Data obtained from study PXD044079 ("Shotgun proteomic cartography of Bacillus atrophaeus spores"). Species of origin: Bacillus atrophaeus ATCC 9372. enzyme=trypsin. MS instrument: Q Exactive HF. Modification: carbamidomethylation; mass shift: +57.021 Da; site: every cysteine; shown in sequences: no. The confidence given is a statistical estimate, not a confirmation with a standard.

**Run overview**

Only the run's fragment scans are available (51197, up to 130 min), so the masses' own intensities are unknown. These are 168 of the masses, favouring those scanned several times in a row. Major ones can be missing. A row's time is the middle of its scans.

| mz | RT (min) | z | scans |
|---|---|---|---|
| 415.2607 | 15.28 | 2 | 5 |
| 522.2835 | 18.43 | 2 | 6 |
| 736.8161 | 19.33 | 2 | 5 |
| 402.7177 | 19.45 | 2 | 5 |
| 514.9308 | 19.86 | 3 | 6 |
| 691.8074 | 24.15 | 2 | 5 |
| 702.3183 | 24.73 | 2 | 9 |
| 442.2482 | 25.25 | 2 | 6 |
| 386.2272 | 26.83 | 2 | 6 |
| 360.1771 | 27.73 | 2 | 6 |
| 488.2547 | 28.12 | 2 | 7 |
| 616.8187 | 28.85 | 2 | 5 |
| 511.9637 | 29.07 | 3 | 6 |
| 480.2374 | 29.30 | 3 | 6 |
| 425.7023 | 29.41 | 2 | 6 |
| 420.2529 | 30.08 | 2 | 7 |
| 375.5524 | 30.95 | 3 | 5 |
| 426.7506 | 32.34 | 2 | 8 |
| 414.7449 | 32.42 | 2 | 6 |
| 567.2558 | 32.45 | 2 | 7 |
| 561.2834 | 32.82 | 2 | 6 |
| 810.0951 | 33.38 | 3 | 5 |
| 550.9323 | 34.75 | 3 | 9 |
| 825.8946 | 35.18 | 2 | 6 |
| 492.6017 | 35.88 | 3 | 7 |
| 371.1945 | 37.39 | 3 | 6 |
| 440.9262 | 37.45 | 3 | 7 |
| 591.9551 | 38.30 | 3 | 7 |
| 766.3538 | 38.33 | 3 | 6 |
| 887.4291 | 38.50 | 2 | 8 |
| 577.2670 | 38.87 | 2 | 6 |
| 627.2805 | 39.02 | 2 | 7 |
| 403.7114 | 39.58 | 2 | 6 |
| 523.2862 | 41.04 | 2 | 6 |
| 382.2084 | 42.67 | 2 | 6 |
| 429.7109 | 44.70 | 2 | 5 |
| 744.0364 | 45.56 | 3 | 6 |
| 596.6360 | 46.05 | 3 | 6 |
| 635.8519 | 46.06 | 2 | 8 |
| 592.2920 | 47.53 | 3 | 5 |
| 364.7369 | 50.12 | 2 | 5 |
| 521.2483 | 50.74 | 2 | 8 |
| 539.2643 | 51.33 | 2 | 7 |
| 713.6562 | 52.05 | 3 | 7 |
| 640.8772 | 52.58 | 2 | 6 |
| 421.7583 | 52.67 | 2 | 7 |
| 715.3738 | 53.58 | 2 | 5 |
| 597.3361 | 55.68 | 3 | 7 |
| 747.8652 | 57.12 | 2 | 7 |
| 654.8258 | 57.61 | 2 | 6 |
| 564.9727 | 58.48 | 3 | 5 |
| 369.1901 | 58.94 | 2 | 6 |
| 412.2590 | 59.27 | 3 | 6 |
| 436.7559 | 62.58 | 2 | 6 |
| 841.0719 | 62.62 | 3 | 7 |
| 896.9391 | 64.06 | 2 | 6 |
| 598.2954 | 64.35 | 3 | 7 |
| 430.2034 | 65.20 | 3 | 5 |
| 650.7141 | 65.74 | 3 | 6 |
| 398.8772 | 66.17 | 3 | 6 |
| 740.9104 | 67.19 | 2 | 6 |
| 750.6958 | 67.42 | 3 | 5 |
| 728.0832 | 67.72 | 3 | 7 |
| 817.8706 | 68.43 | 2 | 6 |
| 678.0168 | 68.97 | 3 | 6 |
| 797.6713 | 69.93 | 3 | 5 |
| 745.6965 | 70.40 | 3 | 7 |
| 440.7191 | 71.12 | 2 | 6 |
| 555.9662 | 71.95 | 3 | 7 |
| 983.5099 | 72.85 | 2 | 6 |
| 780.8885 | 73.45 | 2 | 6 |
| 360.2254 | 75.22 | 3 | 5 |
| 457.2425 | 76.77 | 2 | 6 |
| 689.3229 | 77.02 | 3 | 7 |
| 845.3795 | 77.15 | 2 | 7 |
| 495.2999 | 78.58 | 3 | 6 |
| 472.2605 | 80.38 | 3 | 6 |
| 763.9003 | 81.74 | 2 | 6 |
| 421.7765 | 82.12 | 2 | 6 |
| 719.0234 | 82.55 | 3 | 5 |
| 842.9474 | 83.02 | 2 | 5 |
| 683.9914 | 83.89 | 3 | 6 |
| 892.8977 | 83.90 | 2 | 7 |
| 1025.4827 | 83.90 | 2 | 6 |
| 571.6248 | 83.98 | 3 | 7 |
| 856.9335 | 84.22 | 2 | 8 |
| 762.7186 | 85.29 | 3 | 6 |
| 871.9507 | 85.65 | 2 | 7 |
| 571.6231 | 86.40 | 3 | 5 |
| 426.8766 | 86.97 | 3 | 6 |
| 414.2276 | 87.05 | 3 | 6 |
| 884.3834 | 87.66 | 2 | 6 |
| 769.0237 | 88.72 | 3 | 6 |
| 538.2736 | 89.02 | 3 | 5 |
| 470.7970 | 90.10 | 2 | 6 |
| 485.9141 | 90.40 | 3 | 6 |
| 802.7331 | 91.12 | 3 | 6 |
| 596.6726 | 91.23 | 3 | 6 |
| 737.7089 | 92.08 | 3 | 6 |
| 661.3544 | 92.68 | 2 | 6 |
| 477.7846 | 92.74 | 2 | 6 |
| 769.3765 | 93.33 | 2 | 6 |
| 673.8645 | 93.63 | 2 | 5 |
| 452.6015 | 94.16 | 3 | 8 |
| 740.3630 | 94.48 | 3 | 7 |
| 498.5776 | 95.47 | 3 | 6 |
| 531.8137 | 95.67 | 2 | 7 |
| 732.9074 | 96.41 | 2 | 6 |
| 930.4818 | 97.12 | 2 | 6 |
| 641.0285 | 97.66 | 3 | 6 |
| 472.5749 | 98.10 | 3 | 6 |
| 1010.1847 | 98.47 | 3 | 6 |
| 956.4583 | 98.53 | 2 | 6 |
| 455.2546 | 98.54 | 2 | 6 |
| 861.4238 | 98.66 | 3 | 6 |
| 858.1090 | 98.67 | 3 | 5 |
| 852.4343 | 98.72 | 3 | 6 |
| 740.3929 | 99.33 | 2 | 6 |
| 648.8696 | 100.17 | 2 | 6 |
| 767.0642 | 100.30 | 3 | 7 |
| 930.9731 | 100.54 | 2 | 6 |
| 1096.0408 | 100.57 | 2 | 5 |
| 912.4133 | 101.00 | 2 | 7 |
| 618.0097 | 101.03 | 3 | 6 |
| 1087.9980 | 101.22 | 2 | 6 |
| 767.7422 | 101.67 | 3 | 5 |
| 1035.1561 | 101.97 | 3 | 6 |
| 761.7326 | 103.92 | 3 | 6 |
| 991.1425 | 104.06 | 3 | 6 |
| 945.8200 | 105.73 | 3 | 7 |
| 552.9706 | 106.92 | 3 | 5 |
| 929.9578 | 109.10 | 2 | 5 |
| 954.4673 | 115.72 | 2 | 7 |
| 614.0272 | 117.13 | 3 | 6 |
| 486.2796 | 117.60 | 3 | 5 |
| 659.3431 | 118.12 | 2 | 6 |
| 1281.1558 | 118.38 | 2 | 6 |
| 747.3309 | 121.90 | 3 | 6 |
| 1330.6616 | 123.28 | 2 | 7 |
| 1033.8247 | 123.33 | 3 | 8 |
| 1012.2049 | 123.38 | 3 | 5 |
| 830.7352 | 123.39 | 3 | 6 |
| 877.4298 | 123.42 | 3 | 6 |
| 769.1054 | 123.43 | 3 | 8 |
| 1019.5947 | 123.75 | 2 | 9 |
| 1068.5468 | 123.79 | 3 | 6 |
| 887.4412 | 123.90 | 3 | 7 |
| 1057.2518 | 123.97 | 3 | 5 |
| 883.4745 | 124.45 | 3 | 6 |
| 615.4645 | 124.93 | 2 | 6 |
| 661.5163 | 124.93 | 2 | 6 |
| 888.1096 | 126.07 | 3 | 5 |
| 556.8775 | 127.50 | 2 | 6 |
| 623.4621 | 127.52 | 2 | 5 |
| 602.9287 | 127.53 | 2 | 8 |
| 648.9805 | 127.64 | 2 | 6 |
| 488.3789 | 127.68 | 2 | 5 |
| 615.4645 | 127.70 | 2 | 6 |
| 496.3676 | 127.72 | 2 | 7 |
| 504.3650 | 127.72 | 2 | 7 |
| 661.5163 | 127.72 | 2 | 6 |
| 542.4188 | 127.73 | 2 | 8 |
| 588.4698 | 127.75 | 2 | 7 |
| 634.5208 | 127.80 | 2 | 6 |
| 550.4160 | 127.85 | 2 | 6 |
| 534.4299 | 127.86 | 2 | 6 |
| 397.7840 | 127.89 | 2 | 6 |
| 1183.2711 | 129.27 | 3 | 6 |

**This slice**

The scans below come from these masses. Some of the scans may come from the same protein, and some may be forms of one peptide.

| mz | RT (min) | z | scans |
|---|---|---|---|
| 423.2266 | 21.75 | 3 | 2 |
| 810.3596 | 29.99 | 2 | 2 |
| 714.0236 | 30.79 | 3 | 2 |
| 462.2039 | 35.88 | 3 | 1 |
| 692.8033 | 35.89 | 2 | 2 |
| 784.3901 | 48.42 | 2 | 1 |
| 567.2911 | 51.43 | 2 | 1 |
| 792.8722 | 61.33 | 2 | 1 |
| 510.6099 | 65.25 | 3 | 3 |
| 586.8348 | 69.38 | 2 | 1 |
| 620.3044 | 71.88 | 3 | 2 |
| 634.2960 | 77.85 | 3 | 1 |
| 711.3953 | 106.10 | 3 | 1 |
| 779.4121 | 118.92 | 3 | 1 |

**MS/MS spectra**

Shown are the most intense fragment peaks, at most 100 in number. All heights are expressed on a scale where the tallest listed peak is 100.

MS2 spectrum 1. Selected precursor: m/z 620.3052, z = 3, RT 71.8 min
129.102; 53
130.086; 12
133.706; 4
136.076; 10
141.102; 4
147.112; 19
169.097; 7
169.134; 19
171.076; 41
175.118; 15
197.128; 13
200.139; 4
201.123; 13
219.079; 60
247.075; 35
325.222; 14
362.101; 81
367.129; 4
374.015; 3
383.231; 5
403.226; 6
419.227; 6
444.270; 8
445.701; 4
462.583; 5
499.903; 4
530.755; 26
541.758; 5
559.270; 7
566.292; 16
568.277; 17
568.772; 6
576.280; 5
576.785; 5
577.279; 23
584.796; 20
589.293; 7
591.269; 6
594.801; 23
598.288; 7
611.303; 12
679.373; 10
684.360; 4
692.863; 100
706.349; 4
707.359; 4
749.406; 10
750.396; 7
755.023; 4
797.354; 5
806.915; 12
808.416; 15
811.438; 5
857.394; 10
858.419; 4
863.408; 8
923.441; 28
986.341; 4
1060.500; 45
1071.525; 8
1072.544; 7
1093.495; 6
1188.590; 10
Candidates, best first:
- DMDIPVKHDEIYVER (99%)
Source protein: Stress response protein (BATR1942_11935, A0ABM5LZG3)
Ion assignments: y1 +R at 175.118, y3 +VE at 403.226, y4 +Y at 566.292, y5 +I at 679.373, y6 +E at 808.416, y7 +D at 923.441, y8 +H at 1060.500, y8++ at 530.755, y9 +K at 1188.590, y9++ at 594.801, y11++ +PV at 692.863, y12++ +I at 749.406, y13++ +D at 806.915, b2 +DM at 247.075, b3 +D at 362.101, a2 at 219.079, int PV-CO at 169.134, int PV at 197.128, int PVK at 325.222, int PVKHDE at 706.349, Imm-Y at 136.076

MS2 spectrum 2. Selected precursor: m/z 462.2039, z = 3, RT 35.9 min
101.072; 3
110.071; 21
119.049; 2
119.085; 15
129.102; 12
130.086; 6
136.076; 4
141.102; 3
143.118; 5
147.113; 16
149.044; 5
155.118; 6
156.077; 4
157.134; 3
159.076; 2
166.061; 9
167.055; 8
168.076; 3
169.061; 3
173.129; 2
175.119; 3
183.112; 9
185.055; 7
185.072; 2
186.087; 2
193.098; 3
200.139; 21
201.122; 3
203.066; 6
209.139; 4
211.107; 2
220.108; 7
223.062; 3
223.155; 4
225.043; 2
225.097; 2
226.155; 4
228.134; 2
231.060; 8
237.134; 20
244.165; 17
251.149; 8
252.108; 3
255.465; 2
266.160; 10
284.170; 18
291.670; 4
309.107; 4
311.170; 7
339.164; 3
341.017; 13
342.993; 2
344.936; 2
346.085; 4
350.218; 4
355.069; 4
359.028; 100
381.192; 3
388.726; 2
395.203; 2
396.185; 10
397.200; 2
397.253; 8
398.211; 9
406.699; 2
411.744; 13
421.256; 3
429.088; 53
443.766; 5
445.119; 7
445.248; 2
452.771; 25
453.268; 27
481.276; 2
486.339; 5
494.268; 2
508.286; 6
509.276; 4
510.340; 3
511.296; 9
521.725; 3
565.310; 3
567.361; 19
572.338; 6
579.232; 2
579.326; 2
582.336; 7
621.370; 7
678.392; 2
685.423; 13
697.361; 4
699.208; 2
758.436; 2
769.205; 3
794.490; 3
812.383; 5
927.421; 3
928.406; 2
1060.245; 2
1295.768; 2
Candidates, best first:
- NLDDDDDALNHK (99%)
Source protein: Stress response protein (BATR1942_11935, A0ABM5LZG3)
Ion assignments: y1 +K at 147.113, y2 +H at 284.170, y3 +N at 398.211, y4 +L at 511.296, y5 +A at 582.336, y5++ at 291.670, y6 +D at 697.361, y7 +D at 812.383, y7++ at 406.699, y8 +D at 927.421, y9++ +D at 521.725, y10++ +D at 579.232, b2 +NL at 228.134, y1-H2O at 129.102, y1-NH3 at 130.086, y2-H2O at 266.160, y3-NH3 at 381.192, y4-NH3 at 494.268, y5-NH3 at 565.310, b2-NH3 at 211.107, a2 at 200.139, Imm-H at 110.071
Probably co-isolated: QGGLGIIHK, charge 2, m/z 461.78; its peaks: b2 at 186.087, y3 at 397.253, y4 at 510.340, y5 at 567.361, y8 at 794.490

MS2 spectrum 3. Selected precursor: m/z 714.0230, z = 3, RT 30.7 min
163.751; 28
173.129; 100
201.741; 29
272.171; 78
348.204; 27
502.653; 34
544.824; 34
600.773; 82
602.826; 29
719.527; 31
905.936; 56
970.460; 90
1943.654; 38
Candidates, best first:
- TVEENEHVSETVKKEEPR (60%)
Source protein: Stress response protein (BATR1942_11935, A0ABM5LZG3), if the peptide is right
Ion assignments: y2 +PR at 272.171, y15++ at 905.936, y16++ +E at 970.460, a2 at 173.129

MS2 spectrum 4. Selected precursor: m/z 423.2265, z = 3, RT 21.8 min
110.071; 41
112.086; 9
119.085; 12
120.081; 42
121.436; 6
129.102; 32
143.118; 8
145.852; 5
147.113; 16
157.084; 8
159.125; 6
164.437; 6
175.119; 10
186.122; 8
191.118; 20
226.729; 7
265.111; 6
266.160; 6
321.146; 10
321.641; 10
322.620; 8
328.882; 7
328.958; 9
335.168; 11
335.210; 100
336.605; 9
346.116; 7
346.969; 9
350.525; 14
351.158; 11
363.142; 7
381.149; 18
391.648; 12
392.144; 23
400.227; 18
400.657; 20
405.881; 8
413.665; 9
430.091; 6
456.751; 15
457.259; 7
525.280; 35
Candidates, best first:
- AFHQDIRPQR (99%)
Source protein: Homoserine O-acetyltransferase (metAA, A0ABM5LY34)
Ion assignments: y1 +R at 175.119, y3 +PQ at 400.227, y5++ +IR at 335.210, y7++ +QD at 456.751, y8++ +H at 525.280, y8+++ at 350.525, a2 at 191.118, int HQD at 381.149, Imm-H at 110.071, Imm-R-NH3 at 112.086, Imm-F at 120.081

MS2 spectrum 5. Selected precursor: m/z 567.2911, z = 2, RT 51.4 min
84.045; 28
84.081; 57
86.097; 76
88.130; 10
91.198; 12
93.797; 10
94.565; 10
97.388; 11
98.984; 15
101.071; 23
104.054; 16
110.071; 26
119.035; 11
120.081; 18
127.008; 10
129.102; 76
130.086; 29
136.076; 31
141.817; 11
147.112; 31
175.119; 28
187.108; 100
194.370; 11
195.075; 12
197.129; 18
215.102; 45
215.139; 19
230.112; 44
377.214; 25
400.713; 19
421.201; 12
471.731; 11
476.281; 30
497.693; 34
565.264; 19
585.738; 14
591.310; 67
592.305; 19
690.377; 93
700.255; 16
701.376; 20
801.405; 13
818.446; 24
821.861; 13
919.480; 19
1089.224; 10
Candidates, best first:
- DVTQVDVTTR (99%)
Source protein: Collagen-like protein (BATR1942_01380, A0ABM5LU22)
Ion assignments: y1 +R at 175.119, y3 +TT at 377.214, y4 +V at 476.281, y5 +D at 591.310, y6 +V at 690.377, y8 +TQ at 919.480, b2 +DV at 215.102, y7-NH3 at 801.405, y7-H2O++ at 400.713, a2 at 187.108, Imm-Q-NH3 at 84.045, Imm-Q at 101.071

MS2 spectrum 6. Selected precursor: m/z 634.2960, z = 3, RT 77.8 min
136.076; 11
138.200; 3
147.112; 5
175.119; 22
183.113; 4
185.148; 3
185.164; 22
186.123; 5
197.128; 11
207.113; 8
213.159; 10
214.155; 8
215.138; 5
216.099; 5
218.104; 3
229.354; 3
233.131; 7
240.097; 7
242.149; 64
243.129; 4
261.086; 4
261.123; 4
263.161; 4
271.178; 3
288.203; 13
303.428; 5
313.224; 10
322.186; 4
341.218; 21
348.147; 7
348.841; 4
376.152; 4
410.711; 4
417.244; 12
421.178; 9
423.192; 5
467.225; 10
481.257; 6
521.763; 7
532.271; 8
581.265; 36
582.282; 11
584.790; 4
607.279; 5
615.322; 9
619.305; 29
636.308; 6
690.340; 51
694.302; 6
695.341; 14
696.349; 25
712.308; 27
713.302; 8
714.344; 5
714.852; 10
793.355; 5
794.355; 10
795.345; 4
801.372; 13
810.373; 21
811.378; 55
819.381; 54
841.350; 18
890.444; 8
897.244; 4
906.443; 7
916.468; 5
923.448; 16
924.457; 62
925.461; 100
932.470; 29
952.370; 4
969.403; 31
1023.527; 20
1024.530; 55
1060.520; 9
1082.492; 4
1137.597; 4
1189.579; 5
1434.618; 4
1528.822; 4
Candidates, best first:
- HTDINMEQLEASDELR (99%)
Source protein: Homoserine O-acetyltransferase (metAA, A0ABM5LY34)
Ion assignments: y1 +R at 175.119, y2 +L at 288.203, y3 +E at 417.244, y4 +D at 532.271, y5 +S at 619.305, y6 +A at 690.340, y7 +E at 819.381, y8 +L at 932.470, y9 +Q at 1060.520, y10 +E at 1189.579, b4 at 467.225, b5 +N at 581.265, b6 +M at 712.308, b7 +E at 841.350, b7++ at 421.178, b8 +Q at 969.403, b9 +L at 1082.492, y2-NH3 at 271.178, y7-H2O at 801.372, y9-H2O++ at 521.763, b6-H2O at 694.302, b6-NH3++ at 348.147

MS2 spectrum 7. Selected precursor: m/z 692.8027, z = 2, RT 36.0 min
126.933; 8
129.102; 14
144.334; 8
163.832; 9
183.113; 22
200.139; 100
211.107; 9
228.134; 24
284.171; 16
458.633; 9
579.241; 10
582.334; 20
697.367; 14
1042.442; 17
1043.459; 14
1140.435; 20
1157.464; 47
The same neutral mass as scan 2, at another charge and at about the same time. The peaks in common include that scan's b2, y2, y5, y6 and y10++.
Candidates, best first:
- NLDDDDDALNHK (90%)
Source protein: Stress response protein (BATR1942_11935, A0ABM5LZG3)
Ion assignments: y2 +HK at 284.171, y5 +ALN at 582.334, y6 +D at 697.367, y9 +DDD at 1042.442, y10 +D at 1157.464, y10++ at 579.241, b2 +NL at 228.134, y1-H2O at 129.102, y10-NH3 at 1140.435, b2-NH3 at 211.107, a2 at 200.139

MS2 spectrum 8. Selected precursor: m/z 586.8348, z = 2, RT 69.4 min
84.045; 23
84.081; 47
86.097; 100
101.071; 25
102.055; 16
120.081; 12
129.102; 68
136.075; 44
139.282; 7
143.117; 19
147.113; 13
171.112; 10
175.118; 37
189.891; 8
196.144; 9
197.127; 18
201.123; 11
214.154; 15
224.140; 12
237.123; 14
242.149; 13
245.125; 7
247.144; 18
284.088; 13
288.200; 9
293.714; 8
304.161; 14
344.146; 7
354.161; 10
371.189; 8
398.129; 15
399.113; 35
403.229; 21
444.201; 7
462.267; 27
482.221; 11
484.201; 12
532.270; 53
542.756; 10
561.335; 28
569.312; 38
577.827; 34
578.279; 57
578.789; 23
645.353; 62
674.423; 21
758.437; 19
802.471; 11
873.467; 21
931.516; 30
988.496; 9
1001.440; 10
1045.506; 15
Candidates, best first:
- QLEQLVTVSR (99%)
Source protein: RNA polymerase sigma factor SigI (sigI, A0ABN3ZAZ4)
Ion assignments: y1 +R at 175.118, y4 +TVS at 462.267, y5 +V at 561.335, y6 +L at 674.423, y7 +Q at 802.471, y8 +E at 931.516, b2 +QL at 242.149, b3 +E at 371.189, y2-NH3 at 245.125, b2-H2O at 224.140, b3-NH3 at 354.161, b4-NH3 at 482.221, a1 at 101.071, a2 at 214.154, precursor-H2O++ at 577.827, Imm-E-H2O at 84.045, Imm-L/I at 86.097, Imm-E at 102.055
Probably co-isolated: QGDDLLEVER, charge 2, m/z 587.29; its peaks: y2 at 304.161, y3 at 403.229, y4 at 532.270, y5 at 645.353, y6 at 758.437, y7 at 873.467, y8 at 988.496, y9 at 1045.506

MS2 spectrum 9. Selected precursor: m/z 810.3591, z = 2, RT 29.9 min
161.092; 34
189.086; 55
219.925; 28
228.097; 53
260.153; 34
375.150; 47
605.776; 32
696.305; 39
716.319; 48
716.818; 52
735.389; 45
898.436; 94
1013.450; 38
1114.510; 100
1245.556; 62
Candidates, best first:
- TSGEMTDYTTKEEK (90%)
Source protein: Stress response protein (BATR1942_11935, A0ABM5LZG3)
Ion assignments: y6 at 735.389, y7 +Y at 898.436, y9 +TD at 1114.510, y10 +M at 1245.556, y12++ +GE at 716.319, b2 +TS at 189.086, b4 +GE at 375.150, b3-H2O at 228.097, a2 at 161.092, y12++ isotope at 716.818

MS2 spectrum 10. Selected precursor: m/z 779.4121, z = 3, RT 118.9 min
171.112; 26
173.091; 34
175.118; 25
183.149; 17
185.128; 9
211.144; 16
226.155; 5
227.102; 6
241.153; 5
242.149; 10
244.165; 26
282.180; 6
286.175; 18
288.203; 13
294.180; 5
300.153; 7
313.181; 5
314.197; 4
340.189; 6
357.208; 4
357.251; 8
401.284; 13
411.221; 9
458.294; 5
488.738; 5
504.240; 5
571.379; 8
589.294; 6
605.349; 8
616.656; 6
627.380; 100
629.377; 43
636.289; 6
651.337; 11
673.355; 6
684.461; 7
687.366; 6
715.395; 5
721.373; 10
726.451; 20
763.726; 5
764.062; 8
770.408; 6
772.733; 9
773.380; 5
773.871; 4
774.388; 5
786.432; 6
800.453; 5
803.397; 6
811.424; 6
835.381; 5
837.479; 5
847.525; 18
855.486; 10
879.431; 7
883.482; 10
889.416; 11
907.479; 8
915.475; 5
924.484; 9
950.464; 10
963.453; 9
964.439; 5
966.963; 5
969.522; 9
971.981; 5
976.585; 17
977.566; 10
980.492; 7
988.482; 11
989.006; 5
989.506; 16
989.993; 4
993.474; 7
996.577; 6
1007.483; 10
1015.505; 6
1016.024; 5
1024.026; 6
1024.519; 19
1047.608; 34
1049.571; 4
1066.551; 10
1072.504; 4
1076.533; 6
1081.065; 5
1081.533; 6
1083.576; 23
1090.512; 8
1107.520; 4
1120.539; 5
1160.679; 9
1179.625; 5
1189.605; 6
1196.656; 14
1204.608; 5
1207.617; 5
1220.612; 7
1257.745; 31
Candidates, best first: no confident match

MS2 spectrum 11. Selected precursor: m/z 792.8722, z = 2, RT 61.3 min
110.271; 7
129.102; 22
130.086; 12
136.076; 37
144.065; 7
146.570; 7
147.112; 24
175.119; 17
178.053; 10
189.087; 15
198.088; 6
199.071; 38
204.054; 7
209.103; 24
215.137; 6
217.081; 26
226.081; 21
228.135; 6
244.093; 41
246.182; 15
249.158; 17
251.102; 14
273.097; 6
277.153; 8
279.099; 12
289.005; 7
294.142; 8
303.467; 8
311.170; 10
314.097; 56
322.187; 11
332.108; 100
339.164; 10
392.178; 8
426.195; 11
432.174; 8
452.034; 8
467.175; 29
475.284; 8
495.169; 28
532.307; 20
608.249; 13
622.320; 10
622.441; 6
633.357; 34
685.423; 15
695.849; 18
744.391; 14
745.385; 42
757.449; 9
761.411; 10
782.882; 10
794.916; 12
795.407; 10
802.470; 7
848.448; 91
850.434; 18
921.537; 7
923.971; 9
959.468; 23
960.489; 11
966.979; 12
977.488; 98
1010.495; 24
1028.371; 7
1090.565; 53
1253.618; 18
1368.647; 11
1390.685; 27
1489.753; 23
Candidates, best first:
- DTDYLESQTGTQVK (99%)
Source protein: Stress response protein (BATR1942_11935, A0ABM5LZG3)
Ion assignments: y1 +K at 147.112, y2 +V at 246.182, y4 +TQ at 475.284, y5 +G at 532.307, y6 +T at 633.357, y7 +Q at 761.411, y8 +S at 848.448, y9 +E at 977.488, y10 +L at 1090.565, y11 +Y at 1253.618, y12 +D at 1368.647, b2 +DT at 217.081, b3 +D at 332.108, b4 +Y at 495.169, b5 +L at 608.249, y1-H2O at 129.102, y1-NH3 at 130.086, y7-NH3 at 744.391, y9-H2O at 959.468, b2-H2O at 199.071, b3-H2O at 314.097, a2 at 189.087, a4 at 467.175, int YL-CO at 249.158, int YL at 277.153, int DYL at 392.178, Imm-Y at 136.076

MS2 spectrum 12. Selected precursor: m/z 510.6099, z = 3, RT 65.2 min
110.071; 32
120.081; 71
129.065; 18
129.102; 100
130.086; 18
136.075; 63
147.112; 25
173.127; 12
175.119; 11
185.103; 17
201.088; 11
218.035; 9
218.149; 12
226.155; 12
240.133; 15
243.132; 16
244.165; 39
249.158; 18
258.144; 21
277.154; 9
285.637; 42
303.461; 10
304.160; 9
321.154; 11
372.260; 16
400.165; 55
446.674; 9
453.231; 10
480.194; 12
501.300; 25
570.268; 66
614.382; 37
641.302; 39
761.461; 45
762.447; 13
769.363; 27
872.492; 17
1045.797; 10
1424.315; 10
Candidates, best first: no confident match

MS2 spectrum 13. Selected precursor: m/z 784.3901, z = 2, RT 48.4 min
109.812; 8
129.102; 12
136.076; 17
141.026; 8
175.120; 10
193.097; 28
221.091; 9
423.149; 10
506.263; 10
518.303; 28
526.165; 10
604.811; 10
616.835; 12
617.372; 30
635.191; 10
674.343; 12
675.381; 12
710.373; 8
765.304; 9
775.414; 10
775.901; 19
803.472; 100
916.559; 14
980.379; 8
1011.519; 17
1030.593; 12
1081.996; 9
Candidates, best first:
- GYDSDNISVVTNRK (99%)
Source protein: Stress response protein (BATR1942_11935, A0ABM5LZG3)
Ion assignments: y4 at 518.303, y5 +V at 617.372, y7 +SV at 803.472, y8 +I at 916.559, y9 +N at 1030.593, y11++ +SD at 616.835, y12++ +D at 674.343, b2 +GY at 221.091, b4 +DS at 423.149, b7 +DNI at 765.304, y1-H2O at 129.102, b6-NH3 at 635.191, a2 at 193.097, Imm-Y at 136.076

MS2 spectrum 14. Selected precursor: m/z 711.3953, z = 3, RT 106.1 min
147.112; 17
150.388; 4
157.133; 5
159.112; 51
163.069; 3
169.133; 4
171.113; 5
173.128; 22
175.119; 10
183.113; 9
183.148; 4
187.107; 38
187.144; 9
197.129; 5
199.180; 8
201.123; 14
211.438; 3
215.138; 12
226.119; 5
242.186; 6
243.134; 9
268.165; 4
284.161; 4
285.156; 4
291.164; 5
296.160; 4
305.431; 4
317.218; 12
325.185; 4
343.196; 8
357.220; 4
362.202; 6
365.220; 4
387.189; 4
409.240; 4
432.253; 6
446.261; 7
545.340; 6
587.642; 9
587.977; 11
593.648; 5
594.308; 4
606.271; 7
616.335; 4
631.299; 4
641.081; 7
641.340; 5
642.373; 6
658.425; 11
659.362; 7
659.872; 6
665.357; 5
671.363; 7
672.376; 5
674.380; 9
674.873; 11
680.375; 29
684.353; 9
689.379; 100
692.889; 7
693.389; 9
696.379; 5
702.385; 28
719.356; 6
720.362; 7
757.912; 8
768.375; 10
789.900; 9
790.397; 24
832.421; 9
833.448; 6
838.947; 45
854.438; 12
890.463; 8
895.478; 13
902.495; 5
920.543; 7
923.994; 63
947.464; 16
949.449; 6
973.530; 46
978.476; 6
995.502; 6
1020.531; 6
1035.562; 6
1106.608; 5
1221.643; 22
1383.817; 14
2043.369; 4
Candidates, best first:
- SVVGIYETPRETVAAIEGLK (90%)
Source protein: Stress response protein (BATR1942_11935, A0ABM5LZG3)
Ion assignments: y1 +K at 147.112, y3 +GL at 317.218, y3++ at 159.112, y4 +E at 446.261, y12++ at 642.373, y13++ +T at 692.889, y15++ +YE at 838.947, y16++ +I at 895.478, y17++ +G at 923.994, y17+++ at 616.335, y18++ +V at 973.530, b2 +SV at 187.107, b4 +VG at 343.196, y2-H2O at 242.186, b3-H2O at 268.165, b4-H2O at 325.185, y13++ isotope at 693.389

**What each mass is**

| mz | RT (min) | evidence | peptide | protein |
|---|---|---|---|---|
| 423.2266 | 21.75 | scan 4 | AFHQDIRPQR | metAA |
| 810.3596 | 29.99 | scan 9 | TSGEMTDYTTKEEK | Stress response protein (A0ABM5LZG3) |
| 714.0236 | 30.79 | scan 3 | TVEENEHVSETVKKEEPR (uncertain) | Stress response protein (A0ABM5LZG3), if the peptide is right |
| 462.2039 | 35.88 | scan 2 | NLDDDDDALNHK | Stress response protein (A0ABM5LZG3) |
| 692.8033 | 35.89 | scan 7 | NLDDDDDALNHK | Stress response protein (A0ABM5LZG3) |
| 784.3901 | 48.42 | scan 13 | GYDSDNISVVTNRK | Stress response protein (A0ABM5LZG3) |
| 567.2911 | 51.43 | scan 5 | DVTQVDVTTR | Collagen-like protein (A0ABM5LU22) |
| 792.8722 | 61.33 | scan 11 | DTDYLESQTGTQVK | Stress response protein (A0ABM5LZG3) |
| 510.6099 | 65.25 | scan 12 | unassigned | - |
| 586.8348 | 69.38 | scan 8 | QLEQLVTVSR | sigI |
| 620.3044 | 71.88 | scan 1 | DMDIPVKHDEIYVER | Stress response protein (A0ABM5LZG3) |
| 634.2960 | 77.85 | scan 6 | HTDINMEQLEASDELR | metAA |
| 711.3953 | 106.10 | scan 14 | SVVGIYETPRETVAAIEGLK | Stress response protein (A0ABM5LZG3) |
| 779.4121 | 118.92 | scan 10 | unassigned | - |

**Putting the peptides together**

- Scans 1, 2, 7, 9, 11, 13 and 14: 6 peptides of Stress response protein (BATR1942_11935, A0ABM5LZG3). These scans cover residues 4-23, 26-53, 138-151, 184-198 and 270-281 of its 281 residues. Scan 3 may belong here too.
- Scans 4 and 6: 2 peptides of Homoserine O-acetyltransferase (metAA, A0ABM5LY34). These scans cover residues 28-37 and 194-209 of its 301 residues.